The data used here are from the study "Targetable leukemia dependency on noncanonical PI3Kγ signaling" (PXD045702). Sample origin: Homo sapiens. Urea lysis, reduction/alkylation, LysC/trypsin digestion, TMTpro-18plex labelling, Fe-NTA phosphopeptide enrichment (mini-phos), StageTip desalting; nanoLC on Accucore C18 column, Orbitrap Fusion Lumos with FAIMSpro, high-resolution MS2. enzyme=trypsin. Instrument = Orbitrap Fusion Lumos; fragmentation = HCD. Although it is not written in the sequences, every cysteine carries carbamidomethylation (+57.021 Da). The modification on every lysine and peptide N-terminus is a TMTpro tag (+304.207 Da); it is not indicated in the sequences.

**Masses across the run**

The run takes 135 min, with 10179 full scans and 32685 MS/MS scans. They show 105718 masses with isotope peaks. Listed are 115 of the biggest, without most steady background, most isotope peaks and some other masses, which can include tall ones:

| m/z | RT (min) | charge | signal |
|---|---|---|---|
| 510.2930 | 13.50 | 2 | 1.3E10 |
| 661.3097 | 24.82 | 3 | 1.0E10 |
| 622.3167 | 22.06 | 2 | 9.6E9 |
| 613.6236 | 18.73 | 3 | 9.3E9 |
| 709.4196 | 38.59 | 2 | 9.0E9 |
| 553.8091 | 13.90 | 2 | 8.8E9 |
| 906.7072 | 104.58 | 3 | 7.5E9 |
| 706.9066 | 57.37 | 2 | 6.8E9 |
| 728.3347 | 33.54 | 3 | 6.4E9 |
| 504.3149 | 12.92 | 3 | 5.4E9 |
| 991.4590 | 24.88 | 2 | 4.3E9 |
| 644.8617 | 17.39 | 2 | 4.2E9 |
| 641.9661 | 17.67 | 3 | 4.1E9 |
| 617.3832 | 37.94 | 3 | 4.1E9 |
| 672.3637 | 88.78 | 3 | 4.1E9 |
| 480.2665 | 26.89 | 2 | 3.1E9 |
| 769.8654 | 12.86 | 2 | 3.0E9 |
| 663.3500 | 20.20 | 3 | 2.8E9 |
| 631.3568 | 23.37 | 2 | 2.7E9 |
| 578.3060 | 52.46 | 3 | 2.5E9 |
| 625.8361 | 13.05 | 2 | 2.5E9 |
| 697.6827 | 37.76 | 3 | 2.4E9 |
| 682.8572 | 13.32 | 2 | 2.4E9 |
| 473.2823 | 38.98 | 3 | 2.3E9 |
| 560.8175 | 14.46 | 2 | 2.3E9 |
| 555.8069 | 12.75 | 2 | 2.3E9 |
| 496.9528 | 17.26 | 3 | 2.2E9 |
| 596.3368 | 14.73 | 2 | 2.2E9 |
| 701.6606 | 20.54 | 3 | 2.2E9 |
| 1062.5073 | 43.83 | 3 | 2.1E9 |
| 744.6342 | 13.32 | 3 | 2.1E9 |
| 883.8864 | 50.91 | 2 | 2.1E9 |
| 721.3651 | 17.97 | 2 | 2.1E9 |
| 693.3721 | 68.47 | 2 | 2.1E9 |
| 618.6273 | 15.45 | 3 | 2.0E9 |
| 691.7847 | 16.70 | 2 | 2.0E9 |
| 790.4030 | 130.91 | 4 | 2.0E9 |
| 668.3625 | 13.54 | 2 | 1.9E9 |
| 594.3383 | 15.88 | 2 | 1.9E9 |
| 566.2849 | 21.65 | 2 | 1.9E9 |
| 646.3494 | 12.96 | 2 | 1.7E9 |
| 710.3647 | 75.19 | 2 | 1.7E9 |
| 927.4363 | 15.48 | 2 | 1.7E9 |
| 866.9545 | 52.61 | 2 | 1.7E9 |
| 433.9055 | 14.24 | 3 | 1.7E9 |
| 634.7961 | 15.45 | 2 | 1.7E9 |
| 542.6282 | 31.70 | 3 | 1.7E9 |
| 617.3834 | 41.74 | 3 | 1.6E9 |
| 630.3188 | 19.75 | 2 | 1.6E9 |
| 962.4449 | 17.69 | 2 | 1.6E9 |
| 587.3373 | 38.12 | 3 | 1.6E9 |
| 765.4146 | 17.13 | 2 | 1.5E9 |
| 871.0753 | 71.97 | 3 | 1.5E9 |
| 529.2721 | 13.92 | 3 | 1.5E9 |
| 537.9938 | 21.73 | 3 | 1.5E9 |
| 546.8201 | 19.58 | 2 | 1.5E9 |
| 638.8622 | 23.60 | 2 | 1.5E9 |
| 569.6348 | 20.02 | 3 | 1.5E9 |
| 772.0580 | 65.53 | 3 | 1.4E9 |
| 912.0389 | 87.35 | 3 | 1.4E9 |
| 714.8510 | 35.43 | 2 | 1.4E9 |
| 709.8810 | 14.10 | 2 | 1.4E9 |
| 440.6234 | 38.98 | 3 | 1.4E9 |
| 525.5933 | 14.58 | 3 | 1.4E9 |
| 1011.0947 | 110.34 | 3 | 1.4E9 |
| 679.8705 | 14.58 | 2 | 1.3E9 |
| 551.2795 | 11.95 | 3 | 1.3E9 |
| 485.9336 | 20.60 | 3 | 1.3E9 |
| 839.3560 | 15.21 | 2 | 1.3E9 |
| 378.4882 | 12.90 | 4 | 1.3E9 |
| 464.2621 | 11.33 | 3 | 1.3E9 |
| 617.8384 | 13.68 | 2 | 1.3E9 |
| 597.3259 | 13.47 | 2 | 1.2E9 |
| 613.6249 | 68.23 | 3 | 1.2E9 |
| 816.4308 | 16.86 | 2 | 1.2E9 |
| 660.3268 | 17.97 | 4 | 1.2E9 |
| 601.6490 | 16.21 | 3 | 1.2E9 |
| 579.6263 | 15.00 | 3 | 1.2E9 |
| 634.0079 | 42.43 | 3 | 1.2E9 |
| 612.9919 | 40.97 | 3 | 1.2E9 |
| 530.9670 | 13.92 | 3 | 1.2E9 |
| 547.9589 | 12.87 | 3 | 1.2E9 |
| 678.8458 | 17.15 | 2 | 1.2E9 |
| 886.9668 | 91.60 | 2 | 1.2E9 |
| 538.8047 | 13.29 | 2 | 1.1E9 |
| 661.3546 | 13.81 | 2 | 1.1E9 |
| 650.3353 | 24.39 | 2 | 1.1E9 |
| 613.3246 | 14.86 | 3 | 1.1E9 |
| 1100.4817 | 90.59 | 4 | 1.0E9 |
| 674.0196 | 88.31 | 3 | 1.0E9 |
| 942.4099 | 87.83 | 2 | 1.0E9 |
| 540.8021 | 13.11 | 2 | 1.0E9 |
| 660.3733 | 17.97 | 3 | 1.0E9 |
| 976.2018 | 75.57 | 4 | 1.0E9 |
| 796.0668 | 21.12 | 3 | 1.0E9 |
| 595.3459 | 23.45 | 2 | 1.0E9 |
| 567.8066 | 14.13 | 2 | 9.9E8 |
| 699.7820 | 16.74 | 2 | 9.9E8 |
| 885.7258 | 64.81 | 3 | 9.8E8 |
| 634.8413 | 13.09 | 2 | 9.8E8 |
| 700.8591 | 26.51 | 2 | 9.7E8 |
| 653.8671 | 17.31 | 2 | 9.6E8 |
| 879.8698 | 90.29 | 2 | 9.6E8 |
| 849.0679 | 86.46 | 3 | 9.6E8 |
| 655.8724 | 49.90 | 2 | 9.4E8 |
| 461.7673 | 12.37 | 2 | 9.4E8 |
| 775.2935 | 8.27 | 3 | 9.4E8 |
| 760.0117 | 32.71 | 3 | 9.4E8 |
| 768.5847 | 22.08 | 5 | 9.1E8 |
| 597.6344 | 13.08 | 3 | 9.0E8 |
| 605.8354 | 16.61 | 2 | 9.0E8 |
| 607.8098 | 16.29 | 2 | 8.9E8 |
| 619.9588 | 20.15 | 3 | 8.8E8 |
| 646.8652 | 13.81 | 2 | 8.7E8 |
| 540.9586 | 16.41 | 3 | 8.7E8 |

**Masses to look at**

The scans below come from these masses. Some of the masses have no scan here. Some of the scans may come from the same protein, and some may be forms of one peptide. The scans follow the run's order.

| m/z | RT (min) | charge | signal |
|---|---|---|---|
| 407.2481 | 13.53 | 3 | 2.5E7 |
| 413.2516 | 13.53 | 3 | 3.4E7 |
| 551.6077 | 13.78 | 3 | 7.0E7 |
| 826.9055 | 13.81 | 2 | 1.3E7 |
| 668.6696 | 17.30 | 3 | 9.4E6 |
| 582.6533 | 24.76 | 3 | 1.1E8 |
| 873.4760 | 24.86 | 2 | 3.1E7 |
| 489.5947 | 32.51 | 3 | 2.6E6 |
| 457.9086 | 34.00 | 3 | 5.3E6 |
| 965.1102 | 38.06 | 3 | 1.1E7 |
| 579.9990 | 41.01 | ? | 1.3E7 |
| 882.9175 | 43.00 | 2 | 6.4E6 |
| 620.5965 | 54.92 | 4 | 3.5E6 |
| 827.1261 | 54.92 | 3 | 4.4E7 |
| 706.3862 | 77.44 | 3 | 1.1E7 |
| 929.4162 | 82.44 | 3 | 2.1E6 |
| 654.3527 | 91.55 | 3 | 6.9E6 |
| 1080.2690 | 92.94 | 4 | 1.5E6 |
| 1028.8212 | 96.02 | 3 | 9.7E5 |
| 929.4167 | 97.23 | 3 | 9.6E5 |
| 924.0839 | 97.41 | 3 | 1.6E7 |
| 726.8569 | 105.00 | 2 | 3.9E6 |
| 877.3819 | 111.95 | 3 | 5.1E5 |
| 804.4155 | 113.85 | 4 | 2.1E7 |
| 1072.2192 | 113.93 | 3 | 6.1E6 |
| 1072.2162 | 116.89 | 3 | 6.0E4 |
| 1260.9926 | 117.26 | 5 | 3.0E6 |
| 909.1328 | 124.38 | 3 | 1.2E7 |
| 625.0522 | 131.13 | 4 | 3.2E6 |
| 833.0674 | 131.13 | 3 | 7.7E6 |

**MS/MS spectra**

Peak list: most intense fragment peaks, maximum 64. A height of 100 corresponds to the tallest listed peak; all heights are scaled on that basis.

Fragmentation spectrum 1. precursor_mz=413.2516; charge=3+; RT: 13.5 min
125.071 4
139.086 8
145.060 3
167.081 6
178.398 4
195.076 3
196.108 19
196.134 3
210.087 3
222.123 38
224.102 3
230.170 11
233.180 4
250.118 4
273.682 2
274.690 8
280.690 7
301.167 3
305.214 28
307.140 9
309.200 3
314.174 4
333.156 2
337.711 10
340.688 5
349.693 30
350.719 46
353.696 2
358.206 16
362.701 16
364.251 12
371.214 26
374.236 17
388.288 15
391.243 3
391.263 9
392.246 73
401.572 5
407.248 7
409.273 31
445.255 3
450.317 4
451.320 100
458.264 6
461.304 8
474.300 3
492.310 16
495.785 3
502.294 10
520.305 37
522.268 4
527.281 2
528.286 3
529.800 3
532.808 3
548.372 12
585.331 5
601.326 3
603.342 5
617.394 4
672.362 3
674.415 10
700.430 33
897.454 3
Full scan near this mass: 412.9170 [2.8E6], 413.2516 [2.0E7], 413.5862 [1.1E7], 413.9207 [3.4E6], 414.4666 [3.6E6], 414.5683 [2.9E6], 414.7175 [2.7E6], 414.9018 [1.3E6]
First choice: SGGPSPK
P(correct): 0.40
Peak identities: 274.690 [y2++], 305.214 [cleaved tag], 309.200 [y3-H2O++], 364.251 [a1+], 392.246 [b1+], 407.248 [precursor-H2O+++], 451.320 [y1+], 548.372 [y2+], 585.331 [b4-H2O+], 603.342 [b4+], 617.394 [y3-H2O+], 672.362 [b5-H2O+]

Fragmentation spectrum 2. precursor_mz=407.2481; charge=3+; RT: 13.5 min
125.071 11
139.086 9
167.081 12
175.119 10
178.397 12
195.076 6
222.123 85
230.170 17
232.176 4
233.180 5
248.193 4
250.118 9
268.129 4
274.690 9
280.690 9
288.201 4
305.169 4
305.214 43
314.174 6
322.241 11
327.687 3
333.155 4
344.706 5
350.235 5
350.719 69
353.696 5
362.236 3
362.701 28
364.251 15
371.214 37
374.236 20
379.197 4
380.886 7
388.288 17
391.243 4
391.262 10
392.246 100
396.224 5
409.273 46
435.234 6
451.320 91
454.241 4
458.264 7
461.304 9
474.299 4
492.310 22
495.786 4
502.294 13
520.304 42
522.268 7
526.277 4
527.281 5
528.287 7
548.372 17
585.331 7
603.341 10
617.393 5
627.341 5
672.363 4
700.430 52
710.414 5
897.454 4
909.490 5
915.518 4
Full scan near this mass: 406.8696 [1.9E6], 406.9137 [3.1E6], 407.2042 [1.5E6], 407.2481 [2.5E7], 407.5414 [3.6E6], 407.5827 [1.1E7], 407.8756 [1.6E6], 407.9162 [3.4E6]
First choice: SGGPS[Dehydrated]PK
P(correct): 0.85
Peak identities: 274.690 [y2++], 305.214 [cleaved tag], 364.251 [a1+], 392.246 [b1+], 451.320 [y1+], 548.372 [y2+], 585.331 [b4-H2O+], 603.341 [b4+], 617.393 [y3+], 672.363 [b5+]

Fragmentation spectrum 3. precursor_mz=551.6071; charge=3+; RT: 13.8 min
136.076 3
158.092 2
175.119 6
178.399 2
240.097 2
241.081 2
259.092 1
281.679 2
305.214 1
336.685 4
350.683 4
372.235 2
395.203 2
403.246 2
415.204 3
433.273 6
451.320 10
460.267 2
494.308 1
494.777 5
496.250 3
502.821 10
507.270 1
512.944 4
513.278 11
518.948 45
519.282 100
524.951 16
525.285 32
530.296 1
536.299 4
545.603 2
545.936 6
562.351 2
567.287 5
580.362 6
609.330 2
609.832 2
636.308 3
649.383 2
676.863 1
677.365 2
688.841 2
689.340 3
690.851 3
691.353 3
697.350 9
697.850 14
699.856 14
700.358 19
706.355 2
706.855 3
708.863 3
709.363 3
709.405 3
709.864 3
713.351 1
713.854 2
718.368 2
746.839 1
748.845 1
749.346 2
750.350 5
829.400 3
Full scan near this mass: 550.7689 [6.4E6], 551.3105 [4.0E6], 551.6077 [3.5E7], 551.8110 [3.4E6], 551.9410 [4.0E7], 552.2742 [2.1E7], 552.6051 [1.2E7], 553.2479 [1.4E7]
First choice: SSGLRNS[Phospho]ATGYR
P(correct): 0.99
Peak identities: 136.076 [immonium Y], 158.092 [y1-NH3+], 175.119 [y1+], 305.214 [cleaved tag], 395.203 [y3+], 403.246 [b5++], 460.267 [b6++], 494.777 [b7-H3PO4++], 496.250 [y4+], 518.948 [precursor-H3PO4+++], 530.296 [b8-H3PO4++], 536.299 [b3+], 545.603 [precursor-H2O+++], 545.936 [precursor-NH3+++], 567.287 [y5+], 609.330 [b10-H3PO4++], 609.832 [b10-H3PO4++ iso1], 636.308 [y6-H3PO4+], 649.383 [b4+], 750.350 [y7-H3PO4+]

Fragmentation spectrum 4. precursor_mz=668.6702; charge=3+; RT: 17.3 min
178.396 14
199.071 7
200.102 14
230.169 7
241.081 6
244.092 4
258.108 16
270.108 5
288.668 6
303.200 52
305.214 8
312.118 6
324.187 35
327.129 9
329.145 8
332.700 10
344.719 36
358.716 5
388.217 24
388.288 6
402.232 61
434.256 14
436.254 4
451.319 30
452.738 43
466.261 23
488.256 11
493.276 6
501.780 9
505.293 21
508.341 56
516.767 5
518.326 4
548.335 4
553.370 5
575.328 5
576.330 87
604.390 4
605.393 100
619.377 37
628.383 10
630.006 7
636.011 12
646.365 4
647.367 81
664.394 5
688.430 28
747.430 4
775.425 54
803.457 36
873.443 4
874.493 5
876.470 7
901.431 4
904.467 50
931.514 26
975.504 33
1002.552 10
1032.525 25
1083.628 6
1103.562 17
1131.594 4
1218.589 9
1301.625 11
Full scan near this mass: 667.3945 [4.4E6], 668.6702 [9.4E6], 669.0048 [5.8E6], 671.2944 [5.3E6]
First choice: EAAAQEAGADT[Phospho]PGK
P(correct): 0.99
Peak identities: 200.102 [int. AQ], 244.092 [int. GAD], 258.108 [int. QE], 303.200 [y3++], 305.214 [cleaved tag], 329.145 [int. AQE], 344.719 [y4-H3PO4++], 402.232 [y5-H3PO4++], 434.256 [b1+], 451.319 [y1+], 466.261 [y7-H3PO4++], 501.780 [y8-H3PO4++], 505.293 [b2+], 508.341 [y2+], 548.335 [a3+], 576.330 [b3+], 605.393 [y3+], 636.011 [precursor-H3PO4+++], 647.367 [b4+], 688.430 [y4-H3PO4+], 747.430 [a5+], 775.425 [b5+], 803.457 [y5-H3PO4+], 874.493 [y6-H3PO4+], 876.470 [a6+], 901.431 [y5+], 904.467 [b6+], 931.514 [y7-H3PO4+], 975.504 [b7+], 1002.552 [y8-H3PO4+], 1032.525 [b8+], 1103.562 [b9+], 1131.594 [y9-H3PO4+], 1218.589 [b10+], 1301.625 [b11-H3PO4+]

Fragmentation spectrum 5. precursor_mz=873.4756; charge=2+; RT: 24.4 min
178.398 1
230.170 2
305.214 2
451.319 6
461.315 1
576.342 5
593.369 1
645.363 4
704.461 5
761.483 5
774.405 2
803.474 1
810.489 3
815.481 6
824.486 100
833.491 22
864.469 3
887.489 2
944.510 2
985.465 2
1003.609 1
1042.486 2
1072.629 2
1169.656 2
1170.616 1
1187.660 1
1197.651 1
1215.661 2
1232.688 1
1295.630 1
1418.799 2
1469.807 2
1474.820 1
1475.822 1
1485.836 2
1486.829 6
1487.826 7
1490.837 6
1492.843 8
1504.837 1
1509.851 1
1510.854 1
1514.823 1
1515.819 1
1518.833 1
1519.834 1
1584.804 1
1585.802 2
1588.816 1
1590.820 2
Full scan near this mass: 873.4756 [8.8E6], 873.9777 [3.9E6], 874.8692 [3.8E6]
First choice: RDS[Phospho]ELGPGVK
P(correct): 0.99
Peak identities: 305.214 [cleaved tag], 451.319 [y1+], 461.315 [b1+], 576.342 [b2+], 645.363 [b3-H3PO4+], 704.461 [y4+], 761.483 [y5+], 774.405 [b4-H3PO4+], 824.486 [precursor-H3PO4++], 864.469 [precursor-H2O++], 887.489 [b5-H3PO4+], 944.510 [b6-H3PO4+], 985.465 [b5+], 1003.609 [y7+], 1042.486 [b6+], 1072.629 [y8-H3PO4+], 1170.616 [y8+], 1187.660 [y9-H3PO4+], 1197.651 [b9-H3PO4+], 1295.630 [b9+]

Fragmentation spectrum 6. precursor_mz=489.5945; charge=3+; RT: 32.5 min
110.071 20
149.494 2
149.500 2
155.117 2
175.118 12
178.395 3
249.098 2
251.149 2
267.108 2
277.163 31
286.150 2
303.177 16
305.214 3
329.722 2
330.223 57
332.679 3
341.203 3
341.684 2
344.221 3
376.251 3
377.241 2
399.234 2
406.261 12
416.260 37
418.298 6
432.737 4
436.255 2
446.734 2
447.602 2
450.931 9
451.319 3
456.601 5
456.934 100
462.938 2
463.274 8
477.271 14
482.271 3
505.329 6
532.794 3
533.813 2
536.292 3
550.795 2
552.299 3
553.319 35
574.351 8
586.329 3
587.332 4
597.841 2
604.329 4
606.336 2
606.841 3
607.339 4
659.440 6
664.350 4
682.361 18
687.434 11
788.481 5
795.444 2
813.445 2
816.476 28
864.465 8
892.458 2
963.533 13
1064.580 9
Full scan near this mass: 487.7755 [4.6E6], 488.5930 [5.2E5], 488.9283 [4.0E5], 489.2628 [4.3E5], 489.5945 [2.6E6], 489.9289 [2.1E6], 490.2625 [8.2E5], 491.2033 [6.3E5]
First choice: TVS[Phospho]LEHLQR
P(correct): 0.99
Peak identities: 110.071 [immonium H], 175.118 [y1+], 249.098 [int. EH-H2O], 251.149 [int. HL], 267.108 [int. EH], 277.163 [y4++], 286.150 [y2-NH3+], 303.177 [y2+], 305.214 [cleaved tag], 332.679 [y5-H2O++], 341.684 [y5++], 399.234 [y3-NH3+], 406.261 [b1+], 416.260 [y3+], 432.737 [y7-H3PO4++], 456.934 [precursor-H3PO4+++], 477.271 [b6-H3PO4++], 482.271 [y8-H3PO4++], 505.329 [b2+], 533.813 [b7-H3PO4++], 536.292 [y4-NH3+], 553.319 [y4+], 574.351 [b3-H3PO4+], 597.841 [b8-H3PO4++], 664.350 [y5-H2O+], 682.361 [y5+], 687.434 [b4-H3PO4+], 795.444 [y6+], 816.476 [b5-H3PO4+], 864.465 [y7-H3PO4+], 963.533 [y8-H3PO4+]

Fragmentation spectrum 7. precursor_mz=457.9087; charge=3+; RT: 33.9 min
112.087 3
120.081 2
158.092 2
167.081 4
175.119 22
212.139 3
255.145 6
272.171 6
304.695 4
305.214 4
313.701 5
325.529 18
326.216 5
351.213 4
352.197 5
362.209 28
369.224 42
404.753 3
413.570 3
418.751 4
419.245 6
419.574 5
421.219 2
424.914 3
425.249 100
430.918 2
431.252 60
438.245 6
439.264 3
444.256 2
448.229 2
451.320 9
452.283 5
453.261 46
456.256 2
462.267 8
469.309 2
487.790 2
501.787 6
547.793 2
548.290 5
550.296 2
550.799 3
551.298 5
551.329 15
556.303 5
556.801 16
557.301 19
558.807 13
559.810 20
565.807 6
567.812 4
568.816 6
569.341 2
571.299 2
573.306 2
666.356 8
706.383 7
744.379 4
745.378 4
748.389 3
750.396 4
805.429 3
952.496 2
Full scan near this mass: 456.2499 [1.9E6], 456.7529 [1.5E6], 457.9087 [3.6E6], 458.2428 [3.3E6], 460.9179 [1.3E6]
First choice: FRDLS[Phospho]PPR
P(correct): 0.99
Peak identities: 112.087 [immonium R-NH3], 120.081 [immonium F], 158.092 [y1-NH3+], 175.119 [y1+], 255.145 [y2-NH3+], 272.171 [y2+], 304.695 [b2++], 305.214 [cleaved tag], 351.213 [y3-H2O+], 352.197 [y3-NH3+], 362.209 [b3++], 369.224 [y3+], 418.751 [b4++], 425.249 [precursor-H3PO4+++], 438.245 [y4-H3PO4+], 452.283 [b1+], 453.261 [b5-H3PO4++], 501.787 [b6-H3PO4++], 551.329 [y5-H3PO4+], 666.356 [y6-H3PO4+], 706.383 [b3-NH3+]

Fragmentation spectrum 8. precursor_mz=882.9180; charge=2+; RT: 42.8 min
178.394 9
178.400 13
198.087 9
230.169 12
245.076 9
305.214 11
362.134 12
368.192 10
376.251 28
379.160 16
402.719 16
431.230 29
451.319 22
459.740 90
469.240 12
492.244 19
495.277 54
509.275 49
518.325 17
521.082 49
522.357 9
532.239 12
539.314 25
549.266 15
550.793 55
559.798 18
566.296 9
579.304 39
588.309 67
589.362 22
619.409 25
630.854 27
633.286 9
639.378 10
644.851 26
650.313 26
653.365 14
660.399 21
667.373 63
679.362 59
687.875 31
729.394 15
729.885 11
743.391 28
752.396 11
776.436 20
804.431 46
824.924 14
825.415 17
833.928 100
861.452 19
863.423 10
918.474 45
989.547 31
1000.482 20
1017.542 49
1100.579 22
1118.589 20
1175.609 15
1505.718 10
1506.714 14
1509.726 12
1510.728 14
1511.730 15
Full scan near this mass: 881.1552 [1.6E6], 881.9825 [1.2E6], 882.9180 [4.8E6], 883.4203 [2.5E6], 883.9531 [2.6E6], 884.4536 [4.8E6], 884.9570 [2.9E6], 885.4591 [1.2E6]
First choice: AYQHGGVTGLS[Phospho]QY
P(correct): 0.99
Peak identities: 305.214 [cleaved tag], 376.251 [b1+], 379.160 [y3-H3PO4+], 459.740 [b6++], 492.244 [y4-H3PO4+], 509.275 [b7++], 539.314 [b2+], 549.266 [y5-H3PO4+], 550.793 [b8-H2O++], 559.798 [b8++], 579.304 [b9-H2O++], 588.309 [b9++], 639.378 [a3+], 644.851 [b10++], 650.313 [y6-H3PO4+], 667.373 [b3+], 679.362 [b11-H3PO4++], 743.391 [b12-H3PO4++], 776.436 [a4+], 804.431 [b4+], 833.928 [precursor-H3PO4++], 861.452 [b5+], 863.423 [y9-H3PO4+], 918.474 [b6+], 989.547 [a7+], 1000.482 [y10-H3PO4+], 1017.542 [b7+], 1100.579 [b8-H2O+], 1118.589 [b8+], 1175.609 [b9+]

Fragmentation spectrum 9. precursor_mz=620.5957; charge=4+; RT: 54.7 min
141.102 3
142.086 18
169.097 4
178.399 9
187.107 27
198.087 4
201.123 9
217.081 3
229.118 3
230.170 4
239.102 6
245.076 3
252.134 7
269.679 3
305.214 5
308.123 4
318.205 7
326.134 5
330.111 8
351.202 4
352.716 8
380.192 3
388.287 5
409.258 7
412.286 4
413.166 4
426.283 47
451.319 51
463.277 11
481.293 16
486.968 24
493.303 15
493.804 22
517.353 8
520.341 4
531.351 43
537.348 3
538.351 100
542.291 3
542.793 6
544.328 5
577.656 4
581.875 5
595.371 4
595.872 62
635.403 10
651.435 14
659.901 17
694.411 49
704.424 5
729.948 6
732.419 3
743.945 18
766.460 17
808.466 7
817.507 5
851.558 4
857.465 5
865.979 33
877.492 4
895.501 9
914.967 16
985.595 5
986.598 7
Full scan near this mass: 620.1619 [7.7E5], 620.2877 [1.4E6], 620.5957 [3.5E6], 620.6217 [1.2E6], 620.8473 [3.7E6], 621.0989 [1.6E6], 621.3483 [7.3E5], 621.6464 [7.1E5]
First choice: NKPLEQS[Phospho]VEDLSK
P(correct): 0.99
Peak identities: 201.123 [int. LS], 217.081 [int. ED-CO], 229.118 [int. VE], 245.076 [int. ED], 269.679 [y2++], 305.214 [cleaved tag], 426.283 [b2++], 451.319 [y1+], 520.341 [y2-H2O+], 531.351 [b4++], 538.351 [y2+], 595.872 [b5++], 651.435 [y3+], 659.901 [b6++], 694.411 [b7-H3PO4++], 743.945 [b8-H3PO4++], 766.460 [y4+], 808.466 [b9-H3PO4++], 851.558 [b2+], 865.979 [b10-H3PO4++], 877.492 [y5-H2O+], 895.501 [y5+], 914.967 [b10++]

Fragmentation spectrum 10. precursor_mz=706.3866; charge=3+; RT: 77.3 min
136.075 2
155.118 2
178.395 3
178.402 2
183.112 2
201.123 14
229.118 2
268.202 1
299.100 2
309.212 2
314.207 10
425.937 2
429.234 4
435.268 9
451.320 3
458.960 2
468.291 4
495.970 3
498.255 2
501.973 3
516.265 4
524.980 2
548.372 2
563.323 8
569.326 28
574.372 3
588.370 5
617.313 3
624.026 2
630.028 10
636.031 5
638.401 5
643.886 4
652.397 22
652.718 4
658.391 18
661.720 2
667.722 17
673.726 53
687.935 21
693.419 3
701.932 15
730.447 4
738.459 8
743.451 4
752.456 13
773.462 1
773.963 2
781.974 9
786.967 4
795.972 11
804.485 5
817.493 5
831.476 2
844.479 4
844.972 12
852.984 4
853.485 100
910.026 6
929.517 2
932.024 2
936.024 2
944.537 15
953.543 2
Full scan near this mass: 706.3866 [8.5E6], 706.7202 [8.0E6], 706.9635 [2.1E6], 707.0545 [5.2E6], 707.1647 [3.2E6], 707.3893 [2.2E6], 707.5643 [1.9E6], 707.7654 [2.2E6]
First choice: RRPPGPPLQVTSDLS[Phospho]L
P(correct): 0.99
Peak identities: 201.123 [y2-H3PO4+], 229.118 [int. DL], 299.100 [y2+], 309.212 [b2++], 314.207 [y3-H3PO4+], 429.234 [y4-H3PO4+], 516.265 [y5-H3PO4+], 588.370 [b8++], 617.313 [y6-H3PO4+], 643.886 [b9-NH3++], 652.397 [b9++], 673.726 [precursor-H3PO4+++], 693.419 [b10-NH3++], 701.932 [b10++], 743.451 [b11-H2O++], 752.456 [b11++], 786.967 [b12-H2O++], 795.972 [b12++], 844.479 [b13-H2O++], 844.972 [b13-NH3++], 853.485 [b13++], 910.026 [b14++], 944.537 [b15-H3PO4++]

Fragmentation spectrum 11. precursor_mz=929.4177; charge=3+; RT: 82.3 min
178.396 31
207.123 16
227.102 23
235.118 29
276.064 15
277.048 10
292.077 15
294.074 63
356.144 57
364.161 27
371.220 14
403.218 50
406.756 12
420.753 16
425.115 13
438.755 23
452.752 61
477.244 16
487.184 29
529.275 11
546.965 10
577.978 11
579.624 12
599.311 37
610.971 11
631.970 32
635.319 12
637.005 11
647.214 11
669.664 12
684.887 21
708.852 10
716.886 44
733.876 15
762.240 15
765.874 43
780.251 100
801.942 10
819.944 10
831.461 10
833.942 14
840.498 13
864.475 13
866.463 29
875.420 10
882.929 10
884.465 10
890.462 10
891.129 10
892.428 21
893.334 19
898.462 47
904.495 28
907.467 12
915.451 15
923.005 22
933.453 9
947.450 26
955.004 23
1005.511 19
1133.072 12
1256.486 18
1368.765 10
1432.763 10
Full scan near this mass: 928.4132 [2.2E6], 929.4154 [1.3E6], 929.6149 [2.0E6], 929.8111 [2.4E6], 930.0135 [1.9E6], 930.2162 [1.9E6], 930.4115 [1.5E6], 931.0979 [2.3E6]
First choice: RQM[Oxidation]S[Phospho]VPGIFNPHEIPEEMCD
P(correct): 0.99
Peak identities: 207.123 [int. PH-CO], 227.102 [int. PE], 235.118 [int. PH], 276.064 [y2-H2O+], 292.077 [int. MC], 294.074 [y2+], 356.144 [int. PEE], 364.161 [int. PHE], 403.218 [b4-H3PO4++], 425.115 [y3+], 452.752 [b5-H3PO4++], 477.244 [int. PHEI], 487.184 [int. PEEM], 529.275 [int. PGIFN], 635.319 [b8++], 647.214 [int. PEEMC], 708.852 [b9++], 716.886 [b10-H3PO4++], 762.240 [y6-H2O+], 765.874 [b10++], 780.251 [y6+], 833.942 [b12-H3PO4++], 882.929 [b12++], 893.334 [y7+], 898.462 [b13-H3PO4++], 904.495 [b5-H3PO4+], 947.450 [b13++], 955.004 [b14-H3PO4++], 1256.486 [y10+], 1432.763 [b10-H3PO4+]

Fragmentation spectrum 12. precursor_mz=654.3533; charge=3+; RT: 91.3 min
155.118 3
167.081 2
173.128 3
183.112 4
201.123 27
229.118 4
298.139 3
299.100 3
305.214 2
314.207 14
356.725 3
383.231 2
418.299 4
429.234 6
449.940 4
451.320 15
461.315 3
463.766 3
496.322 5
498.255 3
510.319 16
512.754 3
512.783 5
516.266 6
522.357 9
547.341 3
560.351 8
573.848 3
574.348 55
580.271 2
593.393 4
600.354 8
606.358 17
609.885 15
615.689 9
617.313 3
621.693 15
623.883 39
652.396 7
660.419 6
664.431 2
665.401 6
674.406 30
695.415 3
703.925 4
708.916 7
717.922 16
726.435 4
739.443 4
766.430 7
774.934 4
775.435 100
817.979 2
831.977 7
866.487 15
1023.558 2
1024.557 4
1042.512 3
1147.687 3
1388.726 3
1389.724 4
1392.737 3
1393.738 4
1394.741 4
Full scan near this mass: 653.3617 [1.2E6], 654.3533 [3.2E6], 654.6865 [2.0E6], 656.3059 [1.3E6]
Against scan 10, the neutral mass is about 156.10 Da lighter. Shared peaks include that scan's y2+. Moved by the same mass, divided by the ion's charge: scan 10's b8++ to 510.319 (b7++ here), b9++ to 574.348 (b8++ here), b10++ to 623.883 (b9++ here), b11++ to 674.406 (b10++ here), b12++ to 717.922 (b11++ here).
First choice: RPPGPPLQVTSDLS[Phospho]L
P(correct): 0.99
Peak identities: 201.123 [y2-H3PO4+], 229.118 [int. DL], 299.100 [y2+], 305.214 [cleaved tag], 314.207 [y3-H3PO4+], 356.725 [b4++], 429.234 [y4-H3PO4+], 461.315 [b1+], 510.319 [b7++], 516.266 [y5-H3PO4+], 574.348 [b8++], 617.313 [y6-H3PO4+], 621.693 [precursor-H3PO4+++], 623.883 [b9++], 665.401 [b10-H2O++], 674.406 [b10++], 695.415 [b4-NH3+], 708.916 [b11-H2O++], 717.922 [b11++], 766.430 [b12-H2O++], 775.435 [b12++], 831.977 [b13++], 866.487 [b14-H3PO4++], 1147.687 [b8+]

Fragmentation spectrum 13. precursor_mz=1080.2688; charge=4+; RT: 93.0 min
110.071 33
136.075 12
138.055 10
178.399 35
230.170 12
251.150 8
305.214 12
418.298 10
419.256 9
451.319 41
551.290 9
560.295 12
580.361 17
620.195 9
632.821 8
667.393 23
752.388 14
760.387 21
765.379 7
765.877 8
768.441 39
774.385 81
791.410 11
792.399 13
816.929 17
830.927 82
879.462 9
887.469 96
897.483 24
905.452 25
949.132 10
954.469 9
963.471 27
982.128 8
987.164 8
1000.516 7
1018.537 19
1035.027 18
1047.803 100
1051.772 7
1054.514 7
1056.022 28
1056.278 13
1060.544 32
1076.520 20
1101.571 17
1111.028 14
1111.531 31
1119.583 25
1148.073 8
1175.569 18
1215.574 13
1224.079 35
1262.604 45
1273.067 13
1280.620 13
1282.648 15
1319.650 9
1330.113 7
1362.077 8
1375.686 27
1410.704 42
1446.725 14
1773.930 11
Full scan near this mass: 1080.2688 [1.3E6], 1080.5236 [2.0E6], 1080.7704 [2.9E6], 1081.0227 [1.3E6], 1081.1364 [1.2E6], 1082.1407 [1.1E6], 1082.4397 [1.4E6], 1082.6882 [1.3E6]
First choice: IEEDNLTYQHLLPES[Phospho]PEPSASHALSDYETSEK
P(correct): 0.99
Peak identities: 110.071 [immonium H], 136.075 [immonium Y], 251.150 [int. HL], 305.214 [cleaved tag], 418.298 [b1+], 451.319 [y1+], 580.361 [y2+], 620.195 [int. PES[Phospho]PE], 667.393 [y3+], 765.379 [b10-H2O++], 765.877 [b10-NH3++], 768.441 [y4+], 774.385 [b10++], 791.410 [b4+], 792.399 [y11++], 830.927 [b11++], 887.469 [b12++], 897.483 [y5+], 905.452 [b5+], 954.469 [y15-H2O++], 963.471 [y15++], 1000.516 [b14++], 1018.537 [b6+], 1035.027 [b15-H3PO4++], 1060.544 [y6+], 1076.520 [y17++], 1101.571 [b7-H2O+], 1111.028 [y18-H3PO4++], 1111.531 [y18-H3PO4++ iso1], 1119.583 [b7+], 1148.073 [b17-H3PO4++], 1175.569 [y7+], 1224.079 [y20-H3PO4++], 1262.604 [y8+], 1273.067 [y20++], 1282.648 [b8+], 1375.686 [y9+], 1410.704 [b9+], 1446.725 [y10+], 1773.930 [b12+]

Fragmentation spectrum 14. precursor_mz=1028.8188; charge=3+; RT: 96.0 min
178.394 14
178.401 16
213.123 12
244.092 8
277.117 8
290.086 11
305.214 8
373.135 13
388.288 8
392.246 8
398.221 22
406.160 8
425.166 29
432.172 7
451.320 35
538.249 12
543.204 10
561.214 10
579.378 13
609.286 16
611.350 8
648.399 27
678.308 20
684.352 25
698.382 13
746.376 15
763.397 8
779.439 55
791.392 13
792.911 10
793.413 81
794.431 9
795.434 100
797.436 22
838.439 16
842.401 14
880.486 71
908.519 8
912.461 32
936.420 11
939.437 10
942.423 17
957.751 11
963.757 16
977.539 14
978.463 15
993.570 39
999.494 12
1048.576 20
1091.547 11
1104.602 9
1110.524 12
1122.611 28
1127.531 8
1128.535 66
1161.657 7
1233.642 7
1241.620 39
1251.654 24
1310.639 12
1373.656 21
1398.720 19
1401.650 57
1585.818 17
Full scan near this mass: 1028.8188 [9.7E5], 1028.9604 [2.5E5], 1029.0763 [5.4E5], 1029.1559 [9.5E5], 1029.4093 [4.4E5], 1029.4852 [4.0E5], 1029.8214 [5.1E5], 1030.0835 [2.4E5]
First choice: SYEIDSEICPPDDLAS[Phospho]LPSCK
P(correct): 0.99
Peak identities: 305.214 [cleaved tag], 392.246 [b1+], 398.221 [y4++], 425.166 [int. PPDD], 451.320 [y1+], 538.249 [int. PPDDL], 609.286 [int. PPDDLA], 611.350 [y2+], 684.352 [b3+], 698.382 [y3+], 793.413 [y12-H3PO4++], 795.434 [y4+], 797.436 [b4+], 842.401 [y12++], 908.519 [y5+], 912.461 [b5+], 977.539 [y6-H3PO4+], 999.494 [b6+], 1048.576 [y7-H3PO4+], 1110.524 [b7-H2O+], 1128.535 [b7+], 1161.657 [y8-H3PO4+], 1241.620 [b8+], 1373.656 [a9+], 1401.650 [b9+], 1585.818 [y12-H3PO4+]

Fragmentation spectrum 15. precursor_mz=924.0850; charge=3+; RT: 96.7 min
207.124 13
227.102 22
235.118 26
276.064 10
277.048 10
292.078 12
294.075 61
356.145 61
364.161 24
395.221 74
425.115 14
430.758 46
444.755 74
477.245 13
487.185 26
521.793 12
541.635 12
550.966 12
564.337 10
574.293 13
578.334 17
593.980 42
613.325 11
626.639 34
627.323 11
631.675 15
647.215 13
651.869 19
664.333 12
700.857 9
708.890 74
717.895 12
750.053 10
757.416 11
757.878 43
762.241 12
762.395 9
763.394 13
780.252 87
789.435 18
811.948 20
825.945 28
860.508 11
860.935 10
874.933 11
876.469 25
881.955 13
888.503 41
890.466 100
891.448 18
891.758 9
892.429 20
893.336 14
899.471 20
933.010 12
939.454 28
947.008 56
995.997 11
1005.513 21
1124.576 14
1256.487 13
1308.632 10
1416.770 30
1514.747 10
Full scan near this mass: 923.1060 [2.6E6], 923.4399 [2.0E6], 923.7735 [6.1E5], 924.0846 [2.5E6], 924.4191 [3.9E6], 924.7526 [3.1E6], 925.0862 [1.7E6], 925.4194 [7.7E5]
Against scan 11, this peptide measures about 16.00 Da lighter. Shared peaks include that scan's y2+, y3+, y6+, y7+ and y10+. Moved by the same mass, divided by the ion's charge: scan 11's b8++ to 627.323, b9++ to 700.857, b10++ to 757.878, b12++ to 874.933, b13++ to 939.454.
First choice: RQMS[Phospho]VPGIFNPHEIPEEMCD
P(correct): 0.99
Peak identities: 207.124 [int. PH-CO], 227.102 [int. PE], 235.118 [int. PH], 276.064 [y2-H2O+], 292.078 [int. MC], 294.075 [y2+], 356.145 [int. PEE], 364.161 [int. PHE], 395.221 [b4-H3PO4++], 425.115 [y3+], 444.755 [b5-H3PO4++], 477.245 [int. PHEI], 487.185 [int. PEEM], 521.793 [b7-H3PO4++], 574.293 [int. PHEIP], 578.334 [b8-H3PO4++], 627.323 [b8++], 647.215 [int. PEEMC], 651.869 [b9-H3PO4++], 700.857 [b9++], 708.890 [b10-H3PO4++], 757.416 [b11-H3PO4++], 757.878 [b10++], 762.241 [y6-H2O+], 780.252 [y6+], 789.435 [b4-H3PO4+], 825.945 [b12-H3PO4++], 874.933 [b12++], 888.503 [b5-H3PO4+], 890.466 [b13-H3PO4++], 893.336 [y7+], 939.454 [b13++], 947.008 [b14-H3PO4++], 995.997 [b14++], 1124.576 [b17-H3PO4++], 1256.487 [y10+], 1416.770 [b10-H3PO4+], 1514.747 [b10+]

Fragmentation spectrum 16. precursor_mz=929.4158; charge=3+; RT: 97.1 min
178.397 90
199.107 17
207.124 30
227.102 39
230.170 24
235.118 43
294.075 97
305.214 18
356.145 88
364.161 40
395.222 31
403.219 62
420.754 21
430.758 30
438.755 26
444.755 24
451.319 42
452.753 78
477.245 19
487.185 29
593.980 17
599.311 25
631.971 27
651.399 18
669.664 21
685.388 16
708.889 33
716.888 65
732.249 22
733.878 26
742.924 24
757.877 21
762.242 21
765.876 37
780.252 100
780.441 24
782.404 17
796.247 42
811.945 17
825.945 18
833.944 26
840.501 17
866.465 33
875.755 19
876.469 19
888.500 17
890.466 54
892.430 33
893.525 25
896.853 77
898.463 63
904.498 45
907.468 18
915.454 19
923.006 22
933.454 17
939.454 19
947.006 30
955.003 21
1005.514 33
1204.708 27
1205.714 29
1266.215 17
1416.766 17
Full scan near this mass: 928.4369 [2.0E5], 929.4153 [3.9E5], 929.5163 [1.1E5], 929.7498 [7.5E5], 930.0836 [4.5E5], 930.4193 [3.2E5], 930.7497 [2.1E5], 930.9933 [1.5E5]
Same precursor as scan 11, but 15 min later. Recurring here: scan 11's b10++, y2+ and y6+.
First choice: RQM[Oxidation]S[Phospho]VPGIFNPHEIPEEMCD
P(correct): 0.85
Peak identities: 294.075 [y2+], 305.214 [cleaved tag], 356.145 [int. PEE], 364.161 [int. PHE], 403.219 [b4-H3PO4++], 452.753 [b5-H3PO4++], 477.245 [int. PHEI], 487.185 [int. PEEM], 716.888 [b10-H3PO4++], 762.242 [y6-H2O+], 765.876 [b10++], 780.252 [y6+], 833.944 [b12-H3PO4++], 898.463 [b13-H3PO4++], 904.498 [b5-H3PO4+], 955.003 [b14-H3PO4++]

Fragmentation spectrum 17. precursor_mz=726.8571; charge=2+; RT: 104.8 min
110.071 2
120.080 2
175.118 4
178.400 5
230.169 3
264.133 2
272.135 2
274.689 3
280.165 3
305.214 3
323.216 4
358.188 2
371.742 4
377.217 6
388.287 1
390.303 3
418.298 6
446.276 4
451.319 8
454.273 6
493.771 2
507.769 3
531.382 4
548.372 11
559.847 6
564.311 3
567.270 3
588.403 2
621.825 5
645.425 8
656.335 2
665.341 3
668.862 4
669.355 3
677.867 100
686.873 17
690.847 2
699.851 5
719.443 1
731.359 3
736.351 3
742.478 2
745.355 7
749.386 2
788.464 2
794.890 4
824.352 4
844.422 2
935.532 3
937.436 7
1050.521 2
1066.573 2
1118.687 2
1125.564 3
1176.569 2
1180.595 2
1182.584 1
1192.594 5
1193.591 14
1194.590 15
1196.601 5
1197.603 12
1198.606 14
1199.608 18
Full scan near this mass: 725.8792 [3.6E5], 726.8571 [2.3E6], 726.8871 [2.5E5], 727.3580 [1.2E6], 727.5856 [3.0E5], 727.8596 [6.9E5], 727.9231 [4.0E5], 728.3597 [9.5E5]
First choice: LLGMS[Phospho]FMNR
P(correct): 0.99
Peak identities: 120.080 [immonium F], 175.118 [y1+], 272.135 [y2-NH3+], 305.214 [cleaved tag], 390.303 [a1+], 418.298 [b1+], 531.382 [b2+], 567.270 [y4+], 588.403 [b3+], 677.867 [precursor-H3PO4++], 719.443 [b4+], 788.464 [b5-H3PO4+], 824.352 [y7-H3PO4+], 935.532 [b6-H3PO4+], 937.436 [y8-H3PO4+], 1066.573 [b7-H3PO4+]

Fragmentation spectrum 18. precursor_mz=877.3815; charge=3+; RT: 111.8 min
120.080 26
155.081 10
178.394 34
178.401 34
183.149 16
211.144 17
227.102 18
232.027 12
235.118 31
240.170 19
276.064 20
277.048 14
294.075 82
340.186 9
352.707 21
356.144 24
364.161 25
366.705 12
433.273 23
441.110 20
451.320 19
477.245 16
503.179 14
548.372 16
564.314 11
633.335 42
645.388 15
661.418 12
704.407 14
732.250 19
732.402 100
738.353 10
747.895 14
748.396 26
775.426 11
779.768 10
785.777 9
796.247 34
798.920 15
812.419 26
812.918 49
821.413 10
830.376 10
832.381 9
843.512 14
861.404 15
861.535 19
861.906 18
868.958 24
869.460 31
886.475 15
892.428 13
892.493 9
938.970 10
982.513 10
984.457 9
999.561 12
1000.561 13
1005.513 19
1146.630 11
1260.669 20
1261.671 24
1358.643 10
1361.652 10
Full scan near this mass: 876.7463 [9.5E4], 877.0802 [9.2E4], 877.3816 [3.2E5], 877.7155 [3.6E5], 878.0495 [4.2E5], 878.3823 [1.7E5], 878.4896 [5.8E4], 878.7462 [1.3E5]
First choice: QMS[Phospho]VPGIFNPHEIPEEM[Oxidation]CD
P(correct): 0.99
Peak identities: 120.080 [immonium F], 155.081 [int. PG], 183.149 [int. IP-CO], 211.144 [int. IP], 227.102 [int. PE], 235.118 [int. PH], 276.064 [y2-H2O+], 294.075 [y2+], 340.186 [int. EIP], 356.144 [int. PEE], 364.161 [int. PHE], 433.273 [b1+], 441.110 [y3+], 477.245 [int. PHEI], 503.179 [int. PEEM[Oxidation]], 564.314 [b2+], 633.335 [b3-H3PO4+], 732.250 [y6-CH4SO+], 732.402 [b4-H3PO4+], 747.895 [b11-H3PO4++], 796.247 [y6+], 812.419 [b12-H3PO4++], 812.918 [b12-H3PO4++ iso1], 830.376 [b4+], 861.404 [b12++], 861.906 [b12++ iso1], 868.958 [b13-H3PO4++], 869.460 [b13-H3PO4++ iso1], 886.475 [b6-H3PO4+], 984.457 [b6+], 999.561 [b7-H3PO4+], 1000.561 [b7-H3PO4+ iso1], 1146.630 [b8-H3PO4+], 1260.669 [b9-H3PO4+], 1261.671 [b9-H3PO4+ iso1], 1358.643 [b9+]

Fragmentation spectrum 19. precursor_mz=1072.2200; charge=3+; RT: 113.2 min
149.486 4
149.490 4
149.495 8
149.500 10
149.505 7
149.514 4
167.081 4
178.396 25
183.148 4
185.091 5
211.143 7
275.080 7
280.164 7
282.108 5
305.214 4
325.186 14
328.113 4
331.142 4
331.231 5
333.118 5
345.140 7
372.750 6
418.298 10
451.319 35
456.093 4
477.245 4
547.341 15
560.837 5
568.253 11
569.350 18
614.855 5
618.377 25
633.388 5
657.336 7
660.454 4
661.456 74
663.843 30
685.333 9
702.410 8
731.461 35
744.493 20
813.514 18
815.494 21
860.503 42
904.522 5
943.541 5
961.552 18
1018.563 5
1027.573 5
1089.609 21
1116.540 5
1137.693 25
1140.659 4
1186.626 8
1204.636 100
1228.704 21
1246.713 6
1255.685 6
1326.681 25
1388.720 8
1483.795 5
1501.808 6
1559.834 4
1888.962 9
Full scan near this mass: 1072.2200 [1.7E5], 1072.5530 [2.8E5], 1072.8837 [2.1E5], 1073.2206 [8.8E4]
First choice: LEAIETQDPSLGCGLPLNCT[Phospho]PIK
P(correct): 0.99
Peak identities: 167.081 [int. PS-H2O], 183.148 [int. LP-CO], 185.091 [int. PS], 211.143 [int. LP], 275.080 [int. NC], 305.214 [cleaved tag], 325.186 [int. PLN], 331.142 [int. LGC], 331.231 [y3++], 345.140 [int. TQD], 372.750 [y4-H3PO4++], 418.298 [b1+], 451.319 [y1+], 456.093 [int. NCT[Phospho]], 547.341 [b2+], 614.855 [y8-H3PO4++], 618.377 [b3+], 661.456 [y3+], 663.843 [y8++], 731.461 [b4+], 744.493 [y4-H3PO4+], 860.503 [b5+], 904.522 [y5-H3PO4+], 943.541 [b6-H2O+], 961.552 [b6+], 1018.563 [y6-H3PO4+], 1089.609 [b7+], 1116.540 [y6+], 1186.626 [b8-H2O+], 1204.636 [b8+], 1228.704 [y8-H3PO4+], 1326.681 [y8+], 1388.720 [b10+], 1483.795 [b11-H2O+], 1501.808 [b11+], 1888.962 [b15+]

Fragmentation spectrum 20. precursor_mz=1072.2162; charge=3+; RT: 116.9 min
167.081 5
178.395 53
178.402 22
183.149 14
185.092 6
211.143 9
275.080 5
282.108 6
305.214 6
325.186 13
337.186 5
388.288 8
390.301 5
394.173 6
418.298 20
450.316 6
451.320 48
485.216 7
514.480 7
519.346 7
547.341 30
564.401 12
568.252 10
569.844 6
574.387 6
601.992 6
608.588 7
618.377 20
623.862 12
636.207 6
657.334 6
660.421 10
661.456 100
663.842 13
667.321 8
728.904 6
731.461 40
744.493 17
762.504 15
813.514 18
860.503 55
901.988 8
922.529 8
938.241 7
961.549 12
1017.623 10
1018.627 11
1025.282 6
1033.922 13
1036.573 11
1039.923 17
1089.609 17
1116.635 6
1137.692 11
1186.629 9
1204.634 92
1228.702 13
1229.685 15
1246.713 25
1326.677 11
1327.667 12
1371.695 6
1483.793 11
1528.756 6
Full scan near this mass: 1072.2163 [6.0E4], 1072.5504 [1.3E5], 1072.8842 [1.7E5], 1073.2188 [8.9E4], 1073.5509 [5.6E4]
Same precursor as scan 19, but 4 min later. A modification may sit on another residue here, which would move the fragments between the two sites. The peaks in common include scan 19's b3+, b4+, b5+, b6+, b7+, b8+, y1+ and y3+.
First choice: LEAIETQDPS[Phospho]LGCGLPLNCTPIK
P(correct): 0.99
Peak identities: 183.149 [int. LP-CO], 211.143 [int. LP], 275.080 [int. NC], 305.214 [cleaved tag], 325.186 [int. PLN], 390.301 [a1+], 418.298 [b1+], 451.320 [y1+], 485.216 [int. PLNC], 519.346 [a2+], 547.341 [b2+], 564.401 [y2+], 618.377 [b3+], 623.862 [y8++], 661.456 [y3+], 731.461 [b4+], 744.493 [y4-H2O+], 762.504 [y4+], 860.503 [b5+], 922.529 [y5+], 961.549 [b6+], 1036.573 [y6+], 1089.609 [b7+], 1186.629 [b8-H2O+], 1204.634 [b8+], 1228.702 [y8-H2O+], 1229.685 [y8-NH3+], 1246.713 [y8+], 1483.793 [b11-H3PO4+]

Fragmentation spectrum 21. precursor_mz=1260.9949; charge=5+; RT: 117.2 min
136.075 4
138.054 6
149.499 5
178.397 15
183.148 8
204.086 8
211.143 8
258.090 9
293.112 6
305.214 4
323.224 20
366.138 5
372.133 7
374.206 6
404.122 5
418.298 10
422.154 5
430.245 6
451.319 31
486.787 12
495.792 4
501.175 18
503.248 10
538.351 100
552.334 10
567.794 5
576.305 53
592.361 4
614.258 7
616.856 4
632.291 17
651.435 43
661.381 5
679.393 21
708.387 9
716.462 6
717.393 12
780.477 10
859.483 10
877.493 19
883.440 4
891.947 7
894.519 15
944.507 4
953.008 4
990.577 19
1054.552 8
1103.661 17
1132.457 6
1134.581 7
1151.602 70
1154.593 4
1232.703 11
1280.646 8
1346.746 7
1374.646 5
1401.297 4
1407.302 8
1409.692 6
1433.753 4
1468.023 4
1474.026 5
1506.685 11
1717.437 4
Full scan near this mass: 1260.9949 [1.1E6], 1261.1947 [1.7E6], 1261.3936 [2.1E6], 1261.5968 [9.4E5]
First choice: unknown

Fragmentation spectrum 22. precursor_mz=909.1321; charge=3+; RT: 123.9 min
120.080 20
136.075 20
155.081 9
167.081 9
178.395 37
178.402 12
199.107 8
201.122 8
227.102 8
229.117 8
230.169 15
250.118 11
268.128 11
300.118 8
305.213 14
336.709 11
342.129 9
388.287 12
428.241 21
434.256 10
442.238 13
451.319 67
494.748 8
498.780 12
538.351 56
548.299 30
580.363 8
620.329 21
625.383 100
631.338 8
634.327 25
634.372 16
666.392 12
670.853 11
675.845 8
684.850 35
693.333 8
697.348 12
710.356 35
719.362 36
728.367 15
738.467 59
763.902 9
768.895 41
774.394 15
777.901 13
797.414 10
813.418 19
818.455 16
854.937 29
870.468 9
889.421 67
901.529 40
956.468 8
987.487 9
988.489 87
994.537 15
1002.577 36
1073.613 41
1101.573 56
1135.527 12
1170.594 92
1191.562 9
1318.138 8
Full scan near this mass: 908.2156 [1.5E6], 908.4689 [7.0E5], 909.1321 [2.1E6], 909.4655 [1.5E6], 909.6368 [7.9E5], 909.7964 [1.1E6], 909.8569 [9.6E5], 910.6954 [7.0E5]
First choice: ENPEDVLS[Phospho]PTSVATYLSSK
P(correct): 0.95
Peak identities: 136.075 [immonium Y], 199.107 [int. PT], 201.122 [int. LS], 227.102 [int. PE], 305.213 [cleaved tag], 342.129 [int. PED], 434.256 [b1+], 451.319 [y1+], 538.351 [y2+], 548.299 [b2+], 625.383 [y3+], 738.467 [y4+], 774.394 [b4+], 889.421 [b5+], 901.529 [y5+], 988.489 [b6+], 1002.577 [y6+], 1073.613 [y7+], 1101.573 [b7+], 1170.594 [b8-H3PO4+]

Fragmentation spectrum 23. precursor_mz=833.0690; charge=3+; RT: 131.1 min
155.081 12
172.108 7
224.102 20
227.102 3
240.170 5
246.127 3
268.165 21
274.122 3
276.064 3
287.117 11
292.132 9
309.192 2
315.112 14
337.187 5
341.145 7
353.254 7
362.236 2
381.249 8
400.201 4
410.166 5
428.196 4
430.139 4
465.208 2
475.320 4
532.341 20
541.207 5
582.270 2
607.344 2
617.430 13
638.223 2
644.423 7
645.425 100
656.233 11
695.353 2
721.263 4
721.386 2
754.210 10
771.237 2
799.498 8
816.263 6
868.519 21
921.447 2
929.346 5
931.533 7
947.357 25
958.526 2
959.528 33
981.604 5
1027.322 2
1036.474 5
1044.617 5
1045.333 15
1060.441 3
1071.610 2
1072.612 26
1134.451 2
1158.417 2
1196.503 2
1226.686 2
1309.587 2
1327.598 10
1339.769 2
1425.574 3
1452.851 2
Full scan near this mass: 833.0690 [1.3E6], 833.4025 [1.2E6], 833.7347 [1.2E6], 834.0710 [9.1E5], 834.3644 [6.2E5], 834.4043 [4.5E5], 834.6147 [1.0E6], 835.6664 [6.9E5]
First choice: GLGLPGCIPGLLPENS[Phospho]MDCI
P(correct): 0.99
Peak identities: 155.081 [int. PG], 227.102 [int. PE], 268.165 [int. GLP], 274.122 [y2-H2O+], 276.064 [int. DC], 292.132 [y2+], 315.112 [int. PGC], 341.145 [int. PEN], 362.236 [b1+], 381.249 [int. LGLP], 428.196 [int. LPGC], 475.320 [b2+], 532.341 [b3+], 582.270 [int. PGCIPG], 607.344 [int. PGLLPE], 617.430 [a4+], 645.425 [b4+], 721.263 [y6-H3PO4+], 754.210 [int. PENS[Phospho]MD], 799.498 [b6+], 931.533 [a7+], 947.357 [y8-H3PO4+], 959.528 [b7+], 1027.322 [y8-H2O+], 1044.617 [a8+], 1045.333 [y8+], 1060.441 [y9-H3PO4+], 1072.612 [b8+], 1158.417 [y9+], 1226.686 [b10+], 1327.598 [y12-H3PO4+], 1339.769 [b11+], 1425.574 [y12+], 1452.851 [b12+]

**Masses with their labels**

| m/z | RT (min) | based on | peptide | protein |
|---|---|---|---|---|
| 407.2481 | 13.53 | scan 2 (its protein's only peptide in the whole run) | SGGPS[Dehydrated]PK | RBMXL1 (rests on one peptide) |
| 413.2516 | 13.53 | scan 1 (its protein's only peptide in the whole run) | SGGPSPK (only a guess) | RBMXL1, if the peptide is right (rests on one peptide) |
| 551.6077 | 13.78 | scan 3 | SSGLRNS[Phospho]ATGYR | LNPEP |
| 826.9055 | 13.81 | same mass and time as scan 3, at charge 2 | SSGLRNS[Phospho]ATGYR | LNPEP |
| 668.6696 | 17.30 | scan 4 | EAAAQEAGADT[Phospho]PGK | FMNL1 (or a close relative) |
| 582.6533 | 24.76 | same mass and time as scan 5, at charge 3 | RDS[Phospho]ELGPGVK | FMNL1 (or a close relative) |
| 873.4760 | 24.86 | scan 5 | RDS[Phospho]ELGPGVK | FMNL1 (or a close relative) |
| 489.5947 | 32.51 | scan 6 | TVS[Phospho]LEHLQR | CDK5RAP2 |
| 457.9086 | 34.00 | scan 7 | FRDLS[Phospho]PPR | CDK5RAP2 |
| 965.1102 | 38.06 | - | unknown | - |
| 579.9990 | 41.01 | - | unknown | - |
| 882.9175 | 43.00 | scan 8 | AYQHGGVTGLS[Phospho]QY | UPF1 |
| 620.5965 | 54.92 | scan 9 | NKPLEQS[Phospho]VEDLSK | FMNL1 (or a close relative) |
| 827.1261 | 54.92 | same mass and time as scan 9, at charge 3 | NKPLEQS[Phospho]VEDLSK | FMNL1 (or a close relative) |
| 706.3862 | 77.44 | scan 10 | RRPPGPPLQVTSDLS[Phospho]L | FMNL1 |
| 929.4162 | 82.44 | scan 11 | RQM[Oxidation]S[Phospho]VPGIFNPHEIPEEMCD | XPO1 |
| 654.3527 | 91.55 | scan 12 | RPPGPPLQVTSDLS[Phospho]L | FMNL1 |
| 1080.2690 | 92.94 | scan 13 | IEEDNLTYQHLLPES[Phospho]PEPSASHALSDYETSEK | CDK5RAP2 |
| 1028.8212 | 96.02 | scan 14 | SYEIDSEICPPDDLAS[Phospho]LPSCK | CDK5RAP2 |
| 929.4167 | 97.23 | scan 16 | RQM[Oxidation]S[Phospho]VPGIFNPHEIPEEMCD | XPO1 |
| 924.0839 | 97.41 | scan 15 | RQMS[Phospho]VPGIFNPHEIPEEMCD | XPO1 |
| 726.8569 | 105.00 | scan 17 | LLGMS[Phospho]FMNR | LNPEP |
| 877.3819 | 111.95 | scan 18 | QMS[Phospho]VPGIFNPHEIPEEM[Oxidation]CD | XPO1 |
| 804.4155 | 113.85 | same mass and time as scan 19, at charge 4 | LEAIETQDPSLGCGLPLNCT[Phospho]PIK | ASF1B |
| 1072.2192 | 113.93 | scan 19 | LEAIETQDPSLGCGLPLNCT[Phospho]PIK | ASF1B |
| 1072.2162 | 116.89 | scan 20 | LEAIETQDPS[Phospho]LGCGLPLNCTPIK | ASF1B |
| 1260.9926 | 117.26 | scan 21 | unknown | - |
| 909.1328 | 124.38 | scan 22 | ENPEDVLS[Phospho]PTSVATYLSSK | CDK5RAP2 |
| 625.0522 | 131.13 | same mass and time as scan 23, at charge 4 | GLGLPGCIPGLLPENS[Phospho]MDCI | ASF1B |
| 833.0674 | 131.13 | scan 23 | GLGLPGCIPGLLPENS[Phospho]MDCI | ASF1B |

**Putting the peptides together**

- Scans 3 and 17: 2 peptides of Leucyl-cystinyl aminopeptidase (LNPEP, Q9UIQ6). These scans cover residues 76-96 of its 1025 residues.
- Scans 4, 5, 9, 10 and 12: 5 peptides of Isoform 2 of Formin-like protein 1 (FMNL1, O95466-2). These scans cover residues 178-190, 622-631, 1010-1023 and 1089-1104 of its 1104 residues. 3 of the peptides could also come from a close relative.
- Scans 6, 7, 13, 14 and 22: 5 peptides of CDK5 regulatory subunit-associated protein 2 (CDK5RAP2, Q96SN8). These scans cover residues 1046-1085, 1234-1241, 1336-1367 and 1488-1496 of its 1893 residues.
- Scans 11, 15, 16 and 18: 2 peptides of Exportin-1 (XPO1, O14980). These scans cover residues 1052-1071 of its 1071 residues.
- Scans 19, 20 and 23: 2 peptides of Histone chaperone ASF1B (ASF1B, Q9NVP2). These scans cover residues 160-202 of its 202 residues.